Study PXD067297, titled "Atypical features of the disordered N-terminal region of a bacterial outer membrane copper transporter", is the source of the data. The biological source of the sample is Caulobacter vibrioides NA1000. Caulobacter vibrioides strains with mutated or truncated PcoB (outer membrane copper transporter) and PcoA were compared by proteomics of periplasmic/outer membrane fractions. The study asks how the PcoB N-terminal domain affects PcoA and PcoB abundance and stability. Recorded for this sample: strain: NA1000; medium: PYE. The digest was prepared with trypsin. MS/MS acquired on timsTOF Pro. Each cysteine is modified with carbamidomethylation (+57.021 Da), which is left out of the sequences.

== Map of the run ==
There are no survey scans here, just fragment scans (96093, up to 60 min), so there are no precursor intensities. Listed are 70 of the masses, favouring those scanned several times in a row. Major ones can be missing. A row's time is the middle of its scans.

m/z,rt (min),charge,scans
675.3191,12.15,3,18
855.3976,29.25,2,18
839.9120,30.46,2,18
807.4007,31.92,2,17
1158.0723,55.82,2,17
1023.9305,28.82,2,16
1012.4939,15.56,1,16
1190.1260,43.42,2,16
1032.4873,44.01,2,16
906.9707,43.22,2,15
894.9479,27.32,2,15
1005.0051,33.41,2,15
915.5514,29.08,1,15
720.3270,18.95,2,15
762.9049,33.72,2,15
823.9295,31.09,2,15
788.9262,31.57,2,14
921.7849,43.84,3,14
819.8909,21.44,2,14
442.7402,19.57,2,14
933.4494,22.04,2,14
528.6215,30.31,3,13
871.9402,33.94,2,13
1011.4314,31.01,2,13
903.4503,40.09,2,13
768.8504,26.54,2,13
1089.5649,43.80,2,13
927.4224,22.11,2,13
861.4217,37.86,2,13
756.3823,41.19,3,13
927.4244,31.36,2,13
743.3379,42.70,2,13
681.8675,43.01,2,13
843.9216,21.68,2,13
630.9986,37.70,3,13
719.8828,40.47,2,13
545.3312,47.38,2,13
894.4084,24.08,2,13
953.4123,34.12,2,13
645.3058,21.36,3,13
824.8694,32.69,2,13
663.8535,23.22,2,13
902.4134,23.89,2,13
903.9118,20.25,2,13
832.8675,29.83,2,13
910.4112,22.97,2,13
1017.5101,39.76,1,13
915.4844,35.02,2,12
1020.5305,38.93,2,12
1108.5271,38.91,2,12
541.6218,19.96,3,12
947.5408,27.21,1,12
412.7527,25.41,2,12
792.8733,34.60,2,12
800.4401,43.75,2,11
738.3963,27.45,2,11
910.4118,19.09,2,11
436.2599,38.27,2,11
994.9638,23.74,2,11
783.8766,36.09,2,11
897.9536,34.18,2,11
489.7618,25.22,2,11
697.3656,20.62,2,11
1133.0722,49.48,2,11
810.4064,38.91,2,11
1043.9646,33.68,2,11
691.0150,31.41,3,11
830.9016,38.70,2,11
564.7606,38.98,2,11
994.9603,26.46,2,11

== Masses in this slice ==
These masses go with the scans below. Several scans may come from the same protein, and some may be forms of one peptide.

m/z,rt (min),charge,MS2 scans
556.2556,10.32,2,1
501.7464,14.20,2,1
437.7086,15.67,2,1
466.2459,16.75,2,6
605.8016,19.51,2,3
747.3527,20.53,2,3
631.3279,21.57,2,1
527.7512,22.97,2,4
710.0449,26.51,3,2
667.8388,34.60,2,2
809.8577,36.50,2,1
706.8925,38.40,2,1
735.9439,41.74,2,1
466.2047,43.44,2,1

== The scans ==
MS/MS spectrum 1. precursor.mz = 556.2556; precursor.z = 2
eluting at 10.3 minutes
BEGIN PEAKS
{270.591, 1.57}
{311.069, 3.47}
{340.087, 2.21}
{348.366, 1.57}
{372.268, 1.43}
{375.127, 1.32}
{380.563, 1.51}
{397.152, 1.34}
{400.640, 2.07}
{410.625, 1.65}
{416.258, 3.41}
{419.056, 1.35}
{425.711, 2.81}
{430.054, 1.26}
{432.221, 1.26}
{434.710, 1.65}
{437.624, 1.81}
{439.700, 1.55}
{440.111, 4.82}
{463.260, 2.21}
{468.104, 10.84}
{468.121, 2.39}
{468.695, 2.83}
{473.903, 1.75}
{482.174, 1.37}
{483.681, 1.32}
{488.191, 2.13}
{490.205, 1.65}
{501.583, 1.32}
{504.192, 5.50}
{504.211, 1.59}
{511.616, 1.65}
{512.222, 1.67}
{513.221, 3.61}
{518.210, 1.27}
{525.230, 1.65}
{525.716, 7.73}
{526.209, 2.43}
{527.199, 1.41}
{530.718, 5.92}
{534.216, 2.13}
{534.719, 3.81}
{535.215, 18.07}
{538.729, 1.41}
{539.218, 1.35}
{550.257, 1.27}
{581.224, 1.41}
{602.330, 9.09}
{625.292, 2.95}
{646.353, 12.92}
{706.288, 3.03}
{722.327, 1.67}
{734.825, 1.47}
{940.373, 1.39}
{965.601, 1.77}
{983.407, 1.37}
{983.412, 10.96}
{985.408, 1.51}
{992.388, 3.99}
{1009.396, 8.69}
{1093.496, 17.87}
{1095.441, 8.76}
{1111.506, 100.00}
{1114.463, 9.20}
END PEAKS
Potential peptides: no confident match

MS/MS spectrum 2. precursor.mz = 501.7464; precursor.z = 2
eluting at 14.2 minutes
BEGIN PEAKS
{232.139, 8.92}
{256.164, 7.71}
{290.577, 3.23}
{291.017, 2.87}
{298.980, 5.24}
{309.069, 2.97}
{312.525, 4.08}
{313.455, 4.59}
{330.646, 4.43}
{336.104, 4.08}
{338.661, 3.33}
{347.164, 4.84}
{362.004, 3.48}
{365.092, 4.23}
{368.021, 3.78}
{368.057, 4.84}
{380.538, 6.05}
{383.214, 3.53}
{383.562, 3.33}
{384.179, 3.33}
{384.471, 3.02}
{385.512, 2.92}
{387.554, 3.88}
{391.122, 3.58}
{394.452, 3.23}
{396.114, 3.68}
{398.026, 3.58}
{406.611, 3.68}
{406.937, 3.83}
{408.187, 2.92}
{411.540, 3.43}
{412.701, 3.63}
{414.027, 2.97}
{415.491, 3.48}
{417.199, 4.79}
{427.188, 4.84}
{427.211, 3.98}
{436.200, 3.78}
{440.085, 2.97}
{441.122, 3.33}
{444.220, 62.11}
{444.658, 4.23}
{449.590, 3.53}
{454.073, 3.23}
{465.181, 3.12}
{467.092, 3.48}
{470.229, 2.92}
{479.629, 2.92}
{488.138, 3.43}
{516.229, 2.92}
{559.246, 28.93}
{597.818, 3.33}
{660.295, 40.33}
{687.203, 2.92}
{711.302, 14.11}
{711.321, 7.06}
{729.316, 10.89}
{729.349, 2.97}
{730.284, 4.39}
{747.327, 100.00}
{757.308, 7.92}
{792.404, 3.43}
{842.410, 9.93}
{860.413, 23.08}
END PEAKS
Potential peptides:
1. AALSTDPDGR (99%)
From: Molybdopterin molybdenumtransferase (CCNA_03315, A0A0H3CCZ0)
Fragment ions:
BEGIN PEAKS
{232.139, 8.92} y2
{256.164, 7.71} b3
{290.577, 3.23} n/a
{291.017, 2.87} n/a
{298.980, 5.24} n/a
{309.069, 2.97} n/a
{312.525, 4.08} n/a
{313.455, 4.59} n/a
{330.646, 4.43} y6^2
{336.104, 4.08} n/a
{338.661, 3.33} n/a
{347.164, 4.84} y3
{362.004, 3.48} n/a
{365.092, 4.23} n/a
{368.021, 3.78} n/a
{368.057, 4.84} n/a
{380.538, 6.05} n/a
{383.214, 3.53} n/a
{383.562, 3.33} n/a
{384.179, 3.33} n/a
{384.471, 3.02} n/a
{385.512, 2.92} n/a
{387.554, 3.88} n/a
{391.122, 3.58} n/a
{394.452, 3.23} n/a
{396.114, 3.68} n/a
{398.026, 3.58} n/a
{406.611, 3.68} n/a
{406.937, 3.83} n/a
{408.187, 2.92} n/a
{411.540, 3.43} n/a
{412.701, 3.63} n/a
{414.027, 2.97} n/a
{415.491, 3.48} n/a
{417.199, 4.79} int. LSTD
{427.188, 4.84} y4-NH3
{427.211, 3.98} n/a
{436.200, 3.78} n/a
{440.085, 2.97} n/a
{441.122, 3.33} n/a
{444.220, 62.11} y4
{444.658, 4.23} n/a
{449.590, 3.53} n/a
{454.073, 3.23} n/a
{465.181, 3.12} n/a
{467.092, 3.48} n/a
{470.229, 2.92} n/a
{479.629, 2.92} n/a
{488.138, 3.43} n/a
{516.229, 2.92} n/a
{559.246, 28.93} y5
{597.818, 3.33} n/a
{660.295, 40.33} y6
{687.203, 2.92} n/a
{711.302, 14.11} n/a
{711.321, 7.06} n/a
{729.316, 10.89} y7-H2O
{729.349, 2.97} n/a
{730.284, 4.39} n/a
{747.327, 100.00} y7
{757.308, 7.92} n/a
{792.404, 3.43} n/a
{842.410, 9.93} y8-H2O
{860.413, 23.08} y8
END PEAKS

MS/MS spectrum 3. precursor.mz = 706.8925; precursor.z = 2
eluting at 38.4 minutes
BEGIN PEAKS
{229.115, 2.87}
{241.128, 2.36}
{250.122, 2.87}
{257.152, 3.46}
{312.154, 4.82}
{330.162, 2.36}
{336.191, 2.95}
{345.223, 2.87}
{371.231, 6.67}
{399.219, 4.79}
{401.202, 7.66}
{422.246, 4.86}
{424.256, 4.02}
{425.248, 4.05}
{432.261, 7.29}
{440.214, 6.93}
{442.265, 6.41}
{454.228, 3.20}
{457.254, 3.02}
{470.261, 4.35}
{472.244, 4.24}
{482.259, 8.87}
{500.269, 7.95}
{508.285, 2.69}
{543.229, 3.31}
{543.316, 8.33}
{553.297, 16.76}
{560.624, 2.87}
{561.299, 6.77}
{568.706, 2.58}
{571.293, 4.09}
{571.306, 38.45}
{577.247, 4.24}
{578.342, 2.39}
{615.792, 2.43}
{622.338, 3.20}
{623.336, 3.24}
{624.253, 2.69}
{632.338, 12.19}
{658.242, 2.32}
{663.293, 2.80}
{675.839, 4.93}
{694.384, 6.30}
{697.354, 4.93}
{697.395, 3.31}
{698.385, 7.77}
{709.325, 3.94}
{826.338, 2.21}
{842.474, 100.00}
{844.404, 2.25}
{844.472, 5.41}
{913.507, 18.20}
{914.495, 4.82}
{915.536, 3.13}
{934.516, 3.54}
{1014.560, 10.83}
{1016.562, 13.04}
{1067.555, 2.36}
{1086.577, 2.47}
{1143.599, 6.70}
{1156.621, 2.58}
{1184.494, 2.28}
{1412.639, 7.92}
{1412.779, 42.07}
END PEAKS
Potential peptides:
1. LGVETAPLAESLGR (99%)
From: Molybdopterin molybdenumtransferase (CCNA_03315, A0A0H3CCZ0)
Fragment ions:
BEGIN PEAKS
{229.115, 2.87} n/a
{241.128, 2.36} n/a
{250.122, 2.87} n/a
{257.152, 3.46} n/a
{312.154, 4.82} n/a
{330.162, 2.36} n/a
{336.191, 2.95} n/a
{345.223, 2.87} y3
{371.231, 6.67} a4
{399.219, 4.79} b4
{401.202, 7.66} int. VETA
{422.246, 4.86} n/a
{424.256, 4.02} n/a
{425.248, 4.05} n/a
{432.261, 7.29} y4
{440.214, 6.93} n/a
{442.265, 6.41} n/a
{454.228, 3.20} n/a
{457.254, 3.02} y9^2
{470.261, 4.35} n/a
{472.244, 4.24} n/a
{482.259, 8.87} b5-H2O
{500.269, 7.95} b5
{508.285, 2.69} n/a
{543.229, 3.31} n/a
{543.316, 8.33} a6
{553.297, 16.76} b6-H2O
{560.624, 2.87} n/a
{561.299, 6.77} y5
{568.706, 2.58} n/a
{571.293, 4.09} n/a
{571.306, 38.45} b6
{577.247, 4.24} n/a
{578.342, 2.39} n/a
{615.792, 2.43} n/a
{622.338, 3.20} n/a
{623.336, 3.24} n/a
{624.253, 2.69} n/a
{632.338, 12.19} y6
{658.242, 2.32} n/a
{663.293, 2.80} n/a
{675.839, 4.93} n/a
{694.384, 6.30} n/a
{697.354, 4.93} n/a
{697.395, 3.31} n/a
{698.385, 7.77} prec-NH3^2
{709.325, 3.94} n/a
{826.338, 2.21} n/a
{842.474, 100.00} y8
{844.404, 2.25} n/a
{844.472, 5.41} n/a
{913.507, 18.20} y9
{914.495, 4.82} n/a
{915.536, 3.13} n/a
{934.516, 3.54} n/a
{1014.560, 10.83} y10
{1016.562, 13.04} n/a
{1067.555, 2.36} n/a
{1086.577, 2.47} n/a
{1143.599, 6.70} y11
{1156.621, 2.58} n/a
{1184.494, 2.28} n/a
{1412.639, 7.92} n/a
{1412.779, 42.07} prec
END PEAKS

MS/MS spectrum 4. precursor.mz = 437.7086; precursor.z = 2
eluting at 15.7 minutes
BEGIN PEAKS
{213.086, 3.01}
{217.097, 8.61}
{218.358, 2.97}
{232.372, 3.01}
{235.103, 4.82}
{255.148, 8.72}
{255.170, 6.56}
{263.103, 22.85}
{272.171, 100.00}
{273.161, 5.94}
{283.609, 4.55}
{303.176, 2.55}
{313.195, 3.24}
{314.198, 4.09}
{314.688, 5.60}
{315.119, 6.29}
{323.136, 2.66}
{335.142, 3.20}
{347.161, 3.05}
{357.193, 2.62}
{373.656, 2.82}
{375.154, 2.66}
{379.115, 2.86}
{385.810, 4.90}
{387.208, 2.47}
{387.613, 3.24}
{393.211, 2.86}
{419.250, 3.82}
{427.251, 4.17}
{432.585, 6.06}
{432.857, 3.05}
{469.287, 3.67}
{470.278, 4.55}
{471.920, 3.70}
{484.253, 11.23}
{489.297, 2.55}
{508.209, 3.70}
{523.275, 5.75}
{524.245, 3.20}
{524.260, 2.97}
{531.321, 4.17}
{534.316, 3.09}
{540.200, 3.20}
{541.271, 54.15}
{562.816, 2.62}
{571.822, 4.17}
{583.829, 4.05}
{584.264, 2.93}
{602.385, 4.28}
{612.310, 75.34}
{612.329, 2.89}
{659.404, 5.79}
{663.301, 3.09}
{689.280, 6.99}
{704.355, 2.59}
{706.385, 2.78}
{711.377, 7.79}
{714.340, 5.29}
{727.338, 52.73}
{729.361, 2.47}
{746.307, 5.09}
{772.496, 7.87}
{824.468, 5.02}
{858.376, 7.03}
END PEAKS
Potential peptides:
1. FDAGPDPR (99%)
From: Molybdopterin molybdenumtransferase (CCNA_03315, A0A0H3CCZ0)
Fragment ions:
BEGIN PEAKS
{213.086, 3.01} int. PD
{217.097, 8.61} n/a
{218.358, 2.97} n/a
{232.372, 3.01} n/a
{235.103, 4.82} a2
{255.148, 8.72} y2-NH3
{255.170, 6.56} n/a
{263.103, 22.85} b2
{272.171, 100.00} y2
{273.161, 5.94} n/a
{283.609, 4.55} n/a
{303.176, 2.55} n/a
{313.195, 3.24} n/a
{314.198, 4.09} n/a
{314.688, 5.60} n/a
{315.119, 6.29} n/a
{323.136, 2.66} n/a
{335.142, 3.20} n/a
{347.161, 3.05} n/a
{357.193, 2.62} n/a
{373.656, 2.82} n/a
{375.154, 2.66} n/a
{379.115, 2.86} n/a
{385.810, 4.90} n/a
{387.208, 2.47} n/a
{387.613, 3.24} n/a
{393.211, 2.86} n/a
{419.250, 3.82} n/a
{427.251, 4.17} n/a
{432.585, 6.06} n/a
{432.857, 3.05} n/a
{469.287, 3.67} n/a
{470.278, 4.55} n/a
{471.920, 3.70} n/a
{484.253, 11.23} y4
{489.297, 2.55} n/a
{508.209, 3.70} n/a
{523.275, 5.75} n/a
{524.245, 3.20} y5-NH3
{524.260, 2.97} n/a
{531.321, 4.17} n/a
{534.316, 3.09} n/a
{540.200, 3.20} n/a
{541.271, 54.15} y5
{562.816, 2.62} n/a
{571.822, 4.17} n/a
{583.829, 4.05} n/a
{584.264, 2.93} n/a
{602.385, 4.28} n/a
{612.310, 75.34} y6
{612.329, 2.89} n/a
{659.404, 5.79} n/a
{663.301, 3.09} n/a
{689.280, 6.99} n/a
{704.355, 2.59} n/a
{706.385, 2.78} n/a
{711.377, 7.79} n/a
{714.340, 5.29} n/a
{727.338, 52.73} y7
{729.361, 2.47} n/a
{746.307, 5.09} n/a
{772.496, 7.87} n/a
{824.468, 5.02} n/a
{858.376, 7.03} n/a
END PEAKS

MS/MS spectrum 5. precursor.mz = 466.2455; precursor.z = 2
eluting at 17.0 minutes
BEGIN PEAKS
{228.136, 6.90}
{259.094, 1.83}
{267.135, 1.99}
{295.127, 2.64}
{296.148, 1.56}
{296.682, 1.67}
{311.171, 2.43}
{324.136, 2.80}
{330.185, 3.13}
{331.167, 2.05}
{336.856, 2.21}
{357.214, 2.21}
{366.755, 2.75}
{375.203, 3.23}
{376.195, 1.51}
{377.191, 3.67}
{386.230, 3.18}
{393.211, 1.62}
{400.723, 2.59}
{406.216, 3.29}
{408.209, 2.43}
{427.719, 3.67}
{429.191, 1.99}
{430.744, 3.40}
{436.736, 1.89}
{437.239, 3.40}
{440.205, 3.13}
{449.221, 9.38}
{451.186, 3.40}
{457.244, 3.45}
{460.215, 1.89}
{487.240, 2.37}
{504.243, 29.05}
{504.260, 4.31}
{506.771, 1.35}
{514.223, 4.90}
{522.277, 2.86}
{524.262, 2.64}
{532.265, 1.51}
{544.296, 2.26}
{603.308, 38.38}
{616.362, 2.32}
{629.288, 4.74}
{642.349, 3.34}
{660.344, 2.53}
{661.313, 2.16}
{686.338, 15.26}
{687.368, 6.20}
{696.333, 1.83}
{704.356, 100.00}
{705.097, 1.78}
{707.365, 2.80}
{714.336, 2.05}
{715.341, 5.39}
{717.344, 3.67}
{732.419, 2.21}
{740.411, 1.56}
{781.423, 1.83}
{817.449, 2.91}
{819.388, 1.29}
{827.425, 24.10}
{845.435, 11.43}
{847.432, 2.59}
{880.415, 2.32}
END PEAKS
Potential peptides:
1. NLTVEEAR (99%)
From: Molybdopterin molybdenumtransferase (CCNA_03315, A0A0H3CCZ0)
Fragment ions:
BEGIN PEAKS
{228.136, 6.90} b2
{259.094, 1.83} int. EE
{267.135, 1.99} n/a
{295.127, 2.64} n/a
{296.148, 1.56} n/a
{296.682, 1.67} n/a
{311.171, 2.43} b3-H2O
{324.136, 2.80} n/a
{330.185, 3.13} n/a
{331.167, 2.05} n/a
{336.856, 2.21} n/a
{357.214, 2.21} n/a
{366.755, 2.75} n/a
{375.203, 3.23} y3
{376.195, 1.51} n/a
{377.191, 3.67} n/a
{386.230, 3.18} n/a
{393.211, 1.62} n/a
{400.723, 2.59} n/a
{406.216, 3.29} n/a
{408.209, 2.43} n/a
{427.719, 3.67} n/a
{429.191, 1.99} n/a
{430.744, 3.40} n/a
{436.736, 1.89} n/a
{437.239, 3.40} n/a
{440.205, 3.13} n/a
{449.221, 9.38} n/a
{451.186, 3.40} n/a
{457.244, 3.45} prec-H2O^2
{460.215, 1.89} n/a
{487.240, 2.37} n/a
{504.243, 29.05} y4
{504.260, 4.31} n/a
{506.771, 1.35} n/a
{514.223, 4.90} n/a
{522.277, 2.86} n/a
{524.262, 2.64} n/a
{532.265, 1.51} n/a
{544.296, 2.26} n/a
{603.308, 38.38} y5
{616.362, 2.32} n/a
{629.288, 4.74} n/a
{642.349, 3.34} n/a
{660.344, 2.53} n/a
{661.313, 2.16} n/a
{686.338, 15.26} b6
{687.368, 6.20} n/a
{696.333, 1.83} n/a
{704.356, 100.00} y6
{705.097, 1.78} n/a
{707.365, 2.80} n/a
{714.336, 2.05} n/a
{715.341, 5.39} n/a
{717.344, 3.67} n/a
{732.419, 2.21} n/a
{740.411, 1.56} n/a
{781.423, 1.83} n/a
{817.449, 2.91} y7
{819.388, 1.29} n/a
{827.425, 24.10} n/a
{845.435, 11.43} n/a
{847.432, 2.59} n/a
{880.415, 2.32} n/a
END PEAKS

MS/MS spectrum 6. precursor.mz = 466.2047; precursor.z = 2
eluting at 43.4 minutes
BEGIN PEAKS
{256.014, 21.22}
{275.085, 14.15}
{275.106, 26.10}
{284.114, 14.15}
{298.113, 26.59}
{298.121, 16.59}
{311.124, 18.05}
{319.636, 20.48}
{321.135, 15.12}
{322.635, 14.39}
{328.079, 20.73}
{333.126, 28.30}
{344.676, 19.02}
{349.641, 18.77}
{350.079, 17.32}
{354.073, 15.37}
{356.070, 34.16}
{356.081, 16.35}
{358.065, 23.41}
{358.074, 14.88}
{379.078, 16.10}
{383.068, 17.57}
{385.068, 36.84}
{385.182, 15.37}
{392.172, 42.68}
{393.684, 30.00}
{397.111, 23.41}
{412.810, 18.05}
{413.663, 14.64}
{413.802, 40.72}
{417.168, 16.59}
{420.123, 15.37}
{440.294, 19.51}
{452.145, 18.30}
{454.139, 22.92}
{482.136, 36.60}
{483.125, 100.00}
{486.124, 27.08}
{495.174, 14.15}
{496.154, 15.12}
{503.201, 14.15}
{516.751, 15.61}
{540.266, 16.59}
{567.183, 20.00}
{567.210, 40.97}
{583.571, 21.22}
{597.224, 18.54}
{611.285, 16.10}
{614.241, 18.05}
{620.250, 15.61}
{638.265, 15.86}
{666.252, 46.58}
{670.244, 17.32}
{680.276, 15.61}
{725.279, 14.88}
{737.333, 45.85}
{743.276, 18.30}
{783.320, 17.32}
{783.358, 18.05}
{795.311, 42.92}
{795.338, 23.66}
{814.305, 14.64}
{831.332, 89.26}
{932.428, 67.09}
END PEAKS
Potential peptides: unknown

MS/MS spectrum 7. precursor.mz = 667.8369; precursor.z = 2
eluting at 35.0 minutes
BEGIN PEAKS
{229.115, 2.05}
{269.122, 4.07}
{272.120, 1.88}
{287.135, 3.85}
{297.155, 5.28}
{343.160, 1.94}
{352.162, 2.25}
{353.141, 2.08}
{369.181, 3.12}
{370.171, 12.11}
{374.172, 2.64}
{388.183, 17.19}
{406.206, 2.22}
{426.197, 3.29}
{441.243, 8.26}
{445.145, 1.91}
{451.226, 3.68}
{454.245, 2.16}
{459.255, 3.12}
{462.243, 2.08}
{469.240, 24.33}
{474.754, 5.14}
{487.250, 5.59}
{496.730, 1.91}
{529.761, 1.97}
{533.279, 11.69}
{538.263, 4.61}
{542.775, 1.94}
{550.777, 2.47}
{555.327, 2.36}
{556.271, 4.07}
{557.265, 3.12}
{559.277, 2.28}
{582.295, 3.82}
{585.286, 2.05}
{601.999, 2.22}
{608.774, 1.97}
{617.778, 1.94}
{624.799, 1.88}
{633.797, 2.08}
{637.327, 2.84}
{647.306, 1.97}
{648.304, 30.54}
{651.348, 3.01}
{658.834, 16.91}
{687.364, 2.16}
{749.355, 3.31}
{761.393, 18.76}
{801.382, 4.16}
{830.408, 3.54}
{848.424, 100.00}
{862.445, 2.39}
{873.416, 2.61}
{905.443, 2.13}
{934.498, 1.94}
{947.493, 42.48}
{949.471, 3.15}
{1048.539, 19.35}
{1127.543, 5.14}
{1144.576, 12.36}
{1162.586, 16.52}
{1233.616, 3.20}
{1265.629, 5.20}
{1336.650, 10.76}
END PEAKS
Potential peptides: no peptide assigned

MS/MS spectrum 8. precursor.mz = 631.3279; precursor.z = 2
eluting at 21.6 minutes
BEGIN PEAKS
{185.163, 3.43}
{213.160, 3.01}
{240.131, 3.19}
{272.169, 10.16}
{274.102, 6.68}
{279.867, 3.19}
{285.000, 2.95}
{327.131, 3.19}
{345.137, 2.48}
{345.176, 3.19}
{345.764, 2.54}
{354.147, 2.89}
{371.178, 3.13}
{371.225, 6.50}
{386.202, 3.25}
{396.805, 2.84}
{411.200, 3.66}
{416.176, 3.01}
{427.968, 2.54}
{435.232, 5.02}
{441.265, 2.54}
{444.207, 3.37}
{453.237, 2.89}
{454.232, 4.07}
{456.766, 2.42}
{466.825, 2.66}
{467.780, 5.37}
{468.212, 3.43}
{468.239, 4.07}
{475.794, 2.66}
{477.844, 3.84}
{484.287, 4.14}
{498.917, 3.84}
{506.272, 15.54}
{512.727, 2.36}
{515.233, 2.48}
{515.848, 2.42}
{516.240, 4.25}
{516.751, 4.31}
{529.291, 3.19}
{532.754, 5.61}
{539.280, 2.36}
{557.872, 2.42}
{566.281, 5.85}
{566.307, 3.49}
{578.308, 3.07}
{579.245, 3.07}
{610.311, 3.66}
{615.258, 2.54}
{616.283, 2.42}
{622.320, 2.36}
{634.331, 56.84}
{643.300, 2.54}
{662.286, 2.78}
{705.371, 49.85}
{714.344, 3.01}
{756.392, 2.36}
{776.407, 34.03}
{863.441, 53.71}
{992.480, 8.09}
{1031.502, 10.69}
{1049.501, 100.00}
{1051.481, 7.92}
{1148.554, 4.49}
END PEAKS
Potential peptides:
1. IVGESAAGAAYPR (99%)
From: Molybdopterin molybdenumtransferase (CCNA_03315, A0A0H3CCZ0)
Fragment ions:
BEGIN PEAKS
{185.163, 3.43} a2
{213.160, 3.01} b2
{240.131, 3.19} n/a
{272.169, 10.16} y2
{274.102, 6.68} int. GES
{279.867, 3.19} n/a
{285.000, 2.95} n/a
{327.131, 3.19} n/a
{345.137, 2.48} n/a
{345.176, 3.19} n/a
{345.764, 2.54} n/a
{354.147, 2.89} n/a
{371.178, 3.13} n/a
{371.225, 6.50} n/a
{386.202, 3.25} n/a
{396.805, 2.84} n/a
{411.200, 3.66} n/a
{416.176, 3.01} n/a
{427.968, 2.54} n/a
{435.232, 5.02} y3
{441.265, 2.54} n/a
{444.207, 3.37} n/a
{453.237, 2.89} n/a
{454.232, 4.07} n/a
{456.766, 2.42} n/a
{466.825, 2.66} n/a
{467.780, 5.37} n/a
{468.212, 3.43} n/a
{468.239, 4.07} b5-H2O
{475.794, 2.66} n/a
{477.844, 3.84} n/a
{484.287, 4.14} n/a
{498.917, 3.84} n/a
{506.272, 15.54} y4
{512.727, 2.36} n/a
{515.233, 2.48} n/a
{515.848, 2.42} n/a
{516.240, 4.25} y11-H2O^2
{516.751, 4.31} y11-NH3^2
{529.291, 3.19} n/a
{532.754, 5.61} n/a
{539.280, 2.36} b6-H2O
{557.872, 2.42} n/a
{566.281, 5.85} y12-NH3^2
{566.307, 3.49} n/a
{578.308, 3.07} n/a
{579.245, 3.07} n/a
{610.311, 3.66} b7-H2O
{615.258, 2.54} n/a
{616.283, 2.42} n/a
{622.320, 2.36} prec-H2O^2
{634.331, 56.84} y6
{643.300, 2.54} n/a
{662.286, 2.78} n/a
{705.371, 49.85} y7
{714.344, 3.01} n/a
{756.392, 2.36} b9
{776.407, 34.03} y8
{863.441, 53.71} y9
{992.480, 8.09} y10
{1031.502, 10.69} y11-H2O
{1049.501, 100.00} y11
{1051.481, 7.92} n/a
{1148.554, 4.49} y12
END PEAKS

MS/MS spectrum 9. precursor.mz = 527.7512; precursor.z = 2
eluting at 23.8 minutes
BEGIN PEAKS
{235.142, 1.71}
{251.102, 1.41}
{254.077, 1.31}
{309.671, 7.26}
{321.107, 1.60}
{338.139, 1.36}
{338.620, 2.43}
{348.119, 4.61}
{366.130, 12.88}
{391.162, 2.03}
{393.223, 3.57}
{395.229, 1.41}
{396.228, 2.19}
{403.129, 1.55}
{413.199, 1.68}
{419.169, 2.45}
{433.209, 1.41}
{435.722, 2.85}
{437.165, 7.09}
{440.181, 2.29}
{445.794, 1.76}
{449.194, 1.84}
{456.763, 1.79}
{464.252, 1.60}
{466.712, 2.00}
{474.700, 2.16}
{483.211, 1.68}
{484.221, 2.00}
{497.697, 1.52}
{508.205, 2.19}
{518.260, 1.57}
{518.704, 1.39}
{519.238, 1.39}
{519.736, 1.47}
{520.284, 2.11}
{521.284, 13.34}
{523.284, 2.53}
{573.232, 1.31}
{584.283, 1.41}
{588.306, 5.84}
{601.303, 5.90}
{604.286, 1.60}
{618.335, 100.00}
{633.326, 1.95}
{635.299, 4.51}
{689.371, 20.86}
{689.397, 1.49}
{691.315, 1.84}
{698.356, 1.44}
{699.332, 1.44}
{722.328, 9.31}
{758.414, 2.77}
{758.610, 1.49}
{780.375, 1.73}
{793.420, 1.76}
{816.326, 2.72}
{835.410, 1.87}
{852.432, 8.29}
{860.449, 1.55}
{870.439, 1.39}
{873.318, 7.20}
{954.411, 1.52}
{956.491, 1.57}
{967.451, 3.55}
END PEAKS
Potential peptides:
1. SDYAPGAAFR (99%)
From: Molybdopterin molybdenumtransferase (CCNA_03315, A0A0H3CCZ0)
Fragment ions:
BEGIN PEAKS
{235.142, 1.71} n/a
{251.102, 1.41} n/a
{254.077, 1.31} n/a
{309.671, 7.26} y6^2
{321.107, 1.60} n/a
{338.139, 1.36} n/a
{338.620, 2.43} n/a
{348.119, 4.61} b3-H2O
{366.130, 12.88} b3
{391.162, 2.03} n/a
{393.223, 3.57} y3
{395.229, 1.41} n/a
{396.228, 2.19} n/a
{403.129, 1.55} n/a
{413.199, 1.68} n/a
{419.169, 2.45} n/a
{433.209, 1.41} n/a
{435.722, 2.85} n/a
{437.165, 7.09} b4
{440.181, 2.29} n/a
{445.794, 1.76} n/a
{449.194, 1.84} n/a
{456.763, 1.79} n/a
{464.252, 1.60} n/a
{466.712, 2.00} n/a
{474.700, 2.16} n/a
{483.211, 1.68} n/a
{484.221, 2.00} n/a
{497.697, 1.52} n/a
{508.205, 2.19} n/a
{518.260, 1.57} n/a
{518.704, 1.39} n/a
{519.238, 1.39} prec-NH3^2
{519.736, 1.47} prec-NH3^2 iso1
{520.284, 2.11} n/a
{521.284, 13.34} y5
{523.284, 2.53} n/a
{573.232, 1.31} b6-H2O
{584.283, 1.41} n/a
{588.306, 5.84} n/a
{601.303, 5.90} y6-NH3
{604.286, 1.60} n/a
{618.335, 100.00} y6
{633.326, 1.95} n/a
{635.299, 4.51} n/a
{689.371, 20.86} y7
{689.397, 1.49} n/a
{691.315, 1.84} n/a
{698.356, 1.44} n/a
{699.332, 1.44} n/a
{722.328, 9.31} n/a
{758.414, 2.77} n/a
{758.610, 1.49} n/a
{780.375, 1.73} n/a
{793.420, 1.76} n/a
{816.326, 2.72} n/a
{835.410, 1.87} y8-NH3
{852.432, 8.29} y8
{860.449, 1.55} n/a
{870.439, 1.39} n/a
{873.318, 7.20} n/a
{954.411, 1.52} n/a
{956.491, 1.57} n/a
{967.451, 3.55} y9
END PEAKS

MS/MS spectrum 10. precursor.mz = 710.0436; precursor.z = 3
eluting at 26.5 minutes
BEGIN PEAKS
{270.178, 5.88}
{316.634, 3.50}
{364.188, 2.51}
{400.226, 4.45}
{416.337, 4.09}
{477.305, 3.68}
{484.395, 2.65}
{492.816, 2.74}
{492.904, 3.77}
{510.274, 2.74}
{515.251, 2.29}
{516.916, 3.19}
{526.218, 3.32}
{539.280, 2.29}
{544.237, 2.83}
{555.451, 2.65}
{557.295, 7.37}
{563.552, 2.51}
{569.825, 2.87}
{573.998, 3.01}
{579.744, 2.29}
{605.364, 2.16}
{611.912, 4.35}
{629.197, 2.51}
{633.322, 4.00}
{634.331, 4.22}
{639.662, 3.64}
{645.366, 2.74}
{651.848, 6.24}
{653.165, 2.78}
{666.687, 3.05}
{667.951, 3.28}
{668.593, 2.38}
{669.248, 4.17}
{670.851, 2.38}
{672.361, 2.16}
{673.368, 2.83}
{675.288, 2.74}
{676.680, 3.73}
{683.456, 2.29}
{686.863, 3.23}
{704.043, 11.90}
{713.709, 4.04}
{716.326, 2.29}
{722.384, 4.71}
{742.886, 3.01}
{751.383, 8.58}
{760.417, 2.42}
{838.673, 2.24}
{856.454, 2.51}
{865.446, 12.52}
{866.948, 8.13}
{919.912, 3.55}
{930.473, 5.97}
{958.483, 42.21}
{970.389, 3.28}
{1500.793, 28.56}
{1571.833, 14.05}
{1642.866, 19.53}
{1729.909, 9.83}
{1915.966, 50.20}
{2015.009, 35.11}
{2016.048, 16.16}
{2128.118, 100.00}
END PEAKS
Compared with scan 8, this peptide measures about 866.47 Da heavier. Shifted by that mass: that scan's y6 to 1500.793 (y15 here), y7 to 1571.833 (y16 here), y8 to 1642.866 (y17 here), y9 to 1729.909 (y18 here), y11 to 1915.966 (y20 here).
Potential peptides:
1. IVGESAAGAAYPRPVASGEAVR (99%)
From: Molybdopterin molybdenumtransferase (CCNA_03315, A0A0H3CCZ0)
Fragment ions:
BEGIN PEAKS
{270.178, 5.88} b3
{316.634, 3.50} n/a
{364.188, 2.51} n/a
{400.226, 4.45} n/a
{416.337, 4.09} n/a
{477.305, 3.68} n/a
{484.395, 2.65} n/a
{492.816, 2.74} n/a
{492.904, 3.77} n/a
{510.274, 2.74} n/a
{515.251, 2.29} n/a
{516.916, 3.19} n/a
{526.218, 3.32} n/a
{539.280, 2.29} b6-H2O
{544.237, 2.83} n/a
{555.451, 2.65} n/a
{557.295, 7.37} b6
{563.552, 2.51} n/a
{569.825, 2.87} y11^2
{573.998, 3.01} n/a
{579.744, 2.29} n/a
{605.364, 2.16} n/a
{611.912, 4.35} n/a
{629.197, 2.51} n/a
{633.322, 4.00} n/a
{634.331, 4.22} n/a
{639.662, 3.64} n/a
{645.366, 2.74} n/a
{651.848, 6.24} n/a
{653.165, 2.78} n/a
{666.687, 3.05} n/a
{667.951, 3.28} n/a
{668.593, 2.38} n/a
{669.248, 4.17} n/a
{670.851, 2.38} b14^2
{672.361, 2.16} n/a
{673.368, 2.83} n/a
{675.288, 2.74} n/a
{676.680, 3.73} n/a
{683.456, 2.29} n/a
{686.863, 3.23} y13^2
{704.043, 11.90} prec-H2O^3
{713.709, 4.04} n/a
{716.326, 2.29} n/a
{722.384, 4.71} y14^2
{742.886, 3.01} n/a
{751.383, 8.58} n/a
{760.417, 2.42} n/a
{838.673, 2.24} n/a
{856.454, 2.51} y18-H2O^2
{865.446, 12.52} y18^2
{866.948, 8.13} n/a
{919.912, 3.55} n/a
{930.473, 5.97} n/a
{958.483, 42.21} y20^2
{970.389, 3.28} n/a
{1500.793, 28.56} y15
{1571.833, 14.05} y16
{1642.866, 19.53} y17
{1729.909, 9.83} y18
{1915.966, 50.20} y20
{2015.009, 35.11} y21
{2016.048, 16.16} n/a
{2128.118, 100.00} prec
END PEAKS

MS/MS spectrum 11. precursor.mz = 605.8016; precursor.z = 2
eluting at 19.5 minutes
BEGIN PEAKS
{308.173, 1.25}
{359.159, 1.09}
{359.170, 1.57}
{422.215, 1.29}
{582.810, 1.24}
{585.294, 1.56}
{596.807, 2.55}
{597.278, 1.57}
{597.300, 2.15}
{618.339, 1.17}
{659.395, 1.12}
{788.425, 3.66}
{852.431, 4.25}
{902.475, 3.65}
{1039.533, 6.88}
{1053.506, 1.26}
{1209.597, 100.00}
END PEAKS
Potential peptides:
1. RSDYAPGAAFR (60%)
From: Molybdopterin molybdenumtransferase (CCNA_03315, A0A0H3CCZ0), if the peptide is right
Fragment ions:
BEGIN PEAKS
{308.173, 1.25} n/a
{359.159, 1.09} n/a
{359.170, 1.57} b3
{422.215, 1.29} n/a
{582.810, 1.24} n/a
{585.294, 1.56} n/a
{596.807, 2.55} prec-H2O^2
{597.278, 1.57} prec-NH3^2
{597.300, 2.15} n/a
{618.339, 1.17} y6
{659.395, 1.12} n/a
{788.425, 3.66} n/a
{852.431, 4.25} y8
{902.475, 3.65} n/a
{1039.533, 6.88} n/a
{1053.506, 1.26} n/a
{1209.597, 100.00} n/a
END PEAKS
Another precursor seems to contribute: GLHNEGSNLLR, 2+, precursor 605.32. Ions: 308.173 is b3, 422.215 is b4, 788.425 is y7, 902.475 is y8, 1039.533 is y9

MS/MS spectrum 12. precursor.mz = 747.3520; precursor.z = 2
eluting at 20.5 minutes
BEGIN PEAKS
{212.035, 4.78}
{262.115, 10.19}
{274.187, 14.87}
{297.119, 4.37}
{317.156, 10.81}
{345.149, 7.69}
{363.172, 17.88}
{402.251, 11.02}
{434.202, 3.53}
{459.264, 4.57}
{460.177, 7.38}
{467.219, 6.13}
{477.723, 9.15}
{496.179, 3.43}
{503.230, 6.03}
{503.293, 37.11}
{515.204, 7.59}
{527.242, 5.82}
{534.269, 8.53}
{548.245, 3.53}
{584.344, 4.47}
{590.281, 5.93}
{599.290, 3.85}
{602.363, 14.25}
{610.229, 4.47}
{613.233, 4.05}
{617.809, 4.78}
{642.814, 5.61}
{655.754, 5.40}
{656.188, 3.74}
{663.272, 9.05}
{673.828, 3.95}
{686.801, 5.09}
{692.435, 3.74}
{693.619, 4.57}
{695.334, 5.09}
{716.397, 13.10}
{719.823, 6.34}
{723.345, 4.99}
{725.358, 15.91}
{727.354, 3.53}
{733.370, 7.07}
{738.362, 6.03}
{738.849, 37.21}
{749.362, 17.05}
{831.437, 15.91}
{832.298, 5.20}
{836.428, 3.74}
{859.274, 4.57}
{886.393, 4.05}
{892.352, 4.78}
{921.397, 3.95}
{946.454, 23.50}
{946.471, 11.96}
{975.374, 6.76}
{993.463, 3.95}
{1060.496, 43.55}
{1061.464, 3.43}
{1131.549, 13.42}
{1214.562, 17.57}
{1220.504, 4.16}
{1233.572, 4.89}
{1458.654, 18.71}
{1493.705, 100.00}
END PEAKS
Potential peptides: no confident match

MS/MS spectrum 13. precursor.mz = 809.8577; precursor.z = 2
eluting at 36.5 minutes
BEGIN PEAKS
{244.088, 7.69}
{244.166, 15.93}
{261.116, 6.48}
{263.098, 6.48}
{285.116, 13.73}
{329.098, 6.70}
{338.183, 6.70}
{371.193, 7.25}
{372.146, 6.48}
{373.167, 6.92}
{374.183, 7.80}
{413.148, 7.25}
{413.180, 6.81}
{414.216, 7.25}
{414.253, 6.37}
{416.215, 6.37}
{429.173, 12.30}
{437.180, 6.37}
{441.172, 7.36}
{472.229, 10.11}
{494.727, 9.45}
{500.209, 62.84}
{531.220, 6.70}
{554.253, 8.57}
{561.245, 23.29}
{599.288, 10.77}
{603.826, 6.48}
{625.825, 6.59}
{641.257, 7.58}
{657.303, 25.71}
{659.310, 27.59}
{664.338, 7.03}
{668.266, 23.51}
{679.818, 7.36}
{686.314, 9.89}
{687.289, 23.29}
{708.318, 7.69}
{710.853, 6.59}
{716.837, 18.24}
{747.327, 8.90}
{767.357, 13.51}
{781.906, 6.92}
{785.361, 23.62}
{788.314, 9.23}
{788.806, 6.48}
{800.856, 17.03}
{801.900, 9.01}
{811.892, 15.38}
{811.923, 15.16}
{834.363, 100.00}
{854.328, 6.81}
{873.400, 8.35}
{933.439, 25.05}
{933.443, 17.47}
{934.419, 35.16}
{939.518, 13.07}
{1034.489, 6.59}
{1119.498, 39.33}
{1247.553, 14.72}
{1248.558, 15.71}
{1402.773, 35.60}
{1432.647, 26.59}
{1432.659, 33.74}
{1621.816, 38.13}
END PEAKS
Potential peptides:
1. DAGQGAWVSWSDDPK (99%)
From: Sugar fermentation stimulation protein homolog (sfsA, B8H0Z4)
Fragment ions:
BEGIN PEAKS
{244.088, 7.69} b3
{244.166, 15.93} y2
{261.116, 6.48} n/a
{263.098, 6.48} n/a
{285.116, 13.73} n/a
{329.098, 6.70} n/a
{338.183, 6.70} n/a
{371.193, 7.25} n/a
{372.146, 6.48} b4
{373.167, 6.92} n/a
{374.183, 7.80} n/a
{413.148, 7.25} n/a
{413.180, 6.81} n/a
{414.216, 7.25} int. GAWV
{414.253, 6.37} n/a
{416.215, 6.37} n/a
{429.173, 12.30} b5
{437.180, 6.37} n/a
{441.172, 7.36} n/a
{472.229, 10.11} n/a
{494.727, 9.45} n/a
{500.209, 62.84} b6
{531.220, 6.70} n/a
{554.253, 8.57} n/a
{561.245, 23.29} y5
{599.288, 10.77} n/a
{603.826, 6.48} n/a
{625.825, 6.59} n/a
{641.257, 7.58} n/a
{657.303, 25.71} n/a
{659.310, 27.59} n/a
{664.338, 7.03} n/a
{668.266, 23.51} b7-H2O
{679.818, 7.36} n/a
{686.314, 9.89} n/a
{687.289, 23.29} n/a
{708.318, 7.69} y13-NH3^2
{710.853, 6.59} n/a
{716.837, 18.24} y13^2
{747.327, 8.90} y6
{767.357, 13.51} b8-H2O
{781.906, 6.92} n/a
{785.361, 23.62} b8
{788.314, 9.23} n/a
{788.806, 6.48} n/a
{800.856, 17.03} prec-H2O^2
{801.900, 9.01} n/a
{811.892, 15.38} n/a
{811.923, 15.16} n/a
{834.363, 100.00} y7
{854.328, 6.81} n/a
{873.400, 8.35} n/a
{933.439, 25.05} y8
{933.443, 17.47} n/a
{934.419, 35.16} n/a
{939.518, 13.07} n/a
{1034.489, 6.59} n/a
{1119.498, 39.33} y9
{1247.553, 14.72} y11
{1248.558, 15.71} y11 iso1
{1402.773, 35.60} n/a
{1432.647, 26.59} y13
{1432.659, 33.74} n/a
{1621.816, 38.13} n/a
END PEAKS

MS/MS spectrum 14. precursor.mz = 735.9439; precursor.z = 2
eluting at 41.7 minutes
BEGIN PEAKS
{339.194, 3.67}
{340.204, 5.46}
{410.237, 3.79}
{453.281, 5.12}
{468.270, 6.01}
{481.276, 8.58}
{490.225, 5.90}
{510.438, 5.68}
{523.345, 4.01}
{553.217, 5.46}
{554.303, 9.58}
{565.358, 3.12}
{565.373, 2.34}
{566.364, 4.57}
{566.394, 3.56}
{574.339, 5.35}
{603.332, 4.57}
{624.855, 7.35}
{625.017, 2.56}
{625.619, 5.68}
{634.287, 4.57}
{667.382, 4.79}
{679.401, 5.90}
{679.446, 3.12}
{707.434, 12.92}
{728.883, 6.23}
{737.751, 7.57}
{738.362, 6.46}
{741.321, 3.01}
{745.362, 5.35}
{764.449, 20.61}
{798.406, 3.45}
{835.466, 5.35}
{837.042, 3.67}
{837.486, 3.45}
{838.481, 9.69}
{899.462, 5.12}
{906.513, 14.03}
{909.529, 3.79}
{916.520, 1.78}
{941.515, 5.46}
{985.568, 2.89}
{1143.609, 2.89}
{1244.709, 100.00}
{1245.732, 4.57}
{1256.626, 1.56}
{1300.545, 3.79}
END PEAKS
Potential peptides:
1. LIPAGLAAPLPAGGPR (99%)
From: Molybdopterin molybdenumtransferase (CCNA_03315, A0A0H3CCZ0)
Fragment ions:
BEGIN PEAKS
{339.194, 3.67} n/a
{340.204, 5.46} n/a
{410.237, 3.79} int. PAGLA
{453.281, 5.12} n/a
{468.270, 6.01} n/a
{481.276, 8.58} int. PAGLAA
{490.225, 5.90} n/a
{510.438, 5.68} n/a
{523.345, 4.01} n/a
{553.217, 5.46} n/a
{554.303, 9.58} y6
{565.358, 3.12} n/a
{565.373, 2.34} b6
{566.364, 4.57} n/a
{566.394, 3.56} n/a
{574.339, 5.35} y13^2
{603.332, 4.57} n/a
{624.855, 7.35} n/a
{625.017, 2.56} n/a
{625.619, 5.68} n/a
{634.287, 4.57} n/a
{667.382, 4.79} y7
{679.401, 5.90} y15^2
{679.446, 3.12} a8
{707.434, 12.92} b8
{728.883, 6.23} n/a
{737.751, 7.57} n/a
{738.362, 6.46} n/a
{741.321, 3.01} n/a
{745.362, 5.35} n/a
{764.449, 20.61} y8
{798.406, 3.45} n/a
{835.466, 5.35} y9
{837.042, 3.67} n/a
{837.486, 3.45} n/a
{838.481, 9.69} n/a
{899.462, 5.12} n/a
{906.513, 14.03} y10
{909.529, 3.79} n/a
{916.520, 1.78} n/a
{941.515, 5.46} n/a
{985.568, 2.89} n/a
{1143.609, 2.89} n/a
{1244.709, 100.00} y14
{1245.732, 4.57} n/a
{1256.626, 1.56} n/a
{1300.545, 3.79} n/a
END PEAKS

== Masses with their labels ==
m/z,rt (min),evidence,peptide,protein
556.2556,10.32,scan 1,unlabelled,-
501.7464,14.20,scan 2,AALSTDPDGR,Molybdopterin molybdenumtransferase (A0A0H3CCZ0)
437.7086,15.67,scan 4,FDAGPDPR,Molybdopterin molybdenumtransferase (A0A0H3CCZ0)
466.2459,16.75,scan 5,NLTVEEAR,Molybdopterin molybdenumtransferase (A0A0H3CCZ0)
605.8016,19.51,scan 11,RSDYAPGAAFR (uncertain),"Molybdopterin molybdenumtransferase (A0A0H3CCZ0), if the peptide is right"
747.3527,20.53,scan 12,unlabelled,-
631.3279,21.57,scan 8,IVGESAAGAAYPR,Molybdopterin molybdenumtransferase (A0A0H3CCZ0)
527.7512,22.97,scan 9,SDYAPGAAFR,Molybdopterin molybdenumtransferase (A0A0H3CCZ0)
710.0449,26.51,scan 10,IVGESAAGAAYPRPVASGEAVR,Molybdopterin molybdenumtransferase (A0A0H3CCZ0)
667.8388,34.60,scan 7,unlabelled,-
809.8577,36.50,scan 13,DAGQGAWVSWSDDPK,sfsA
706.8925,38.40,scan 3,LGVETAPLAESLGR,Molybdopterin molybdenumtransferase (A0A0H3CCZ0)
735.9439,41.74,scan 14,LIPAGLAAPLPAGGPR,Molybdopterin molybdenumtransferase (A0A0H3CCZ0)
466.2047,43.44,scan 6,unlabelled,-

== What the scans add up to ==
- Scans 2, 3, 4, 5, 8, 9, 10 and 14: 8 peptides of Molybdopterin molybdenumtransferase (CCNA_03315, A0A0H3CCZ0). These scans cover residues 11-18, 28-41, 69-100, 129-136, 331-346 and 352-361 of its 408 residues. Scan 11 may belong here too.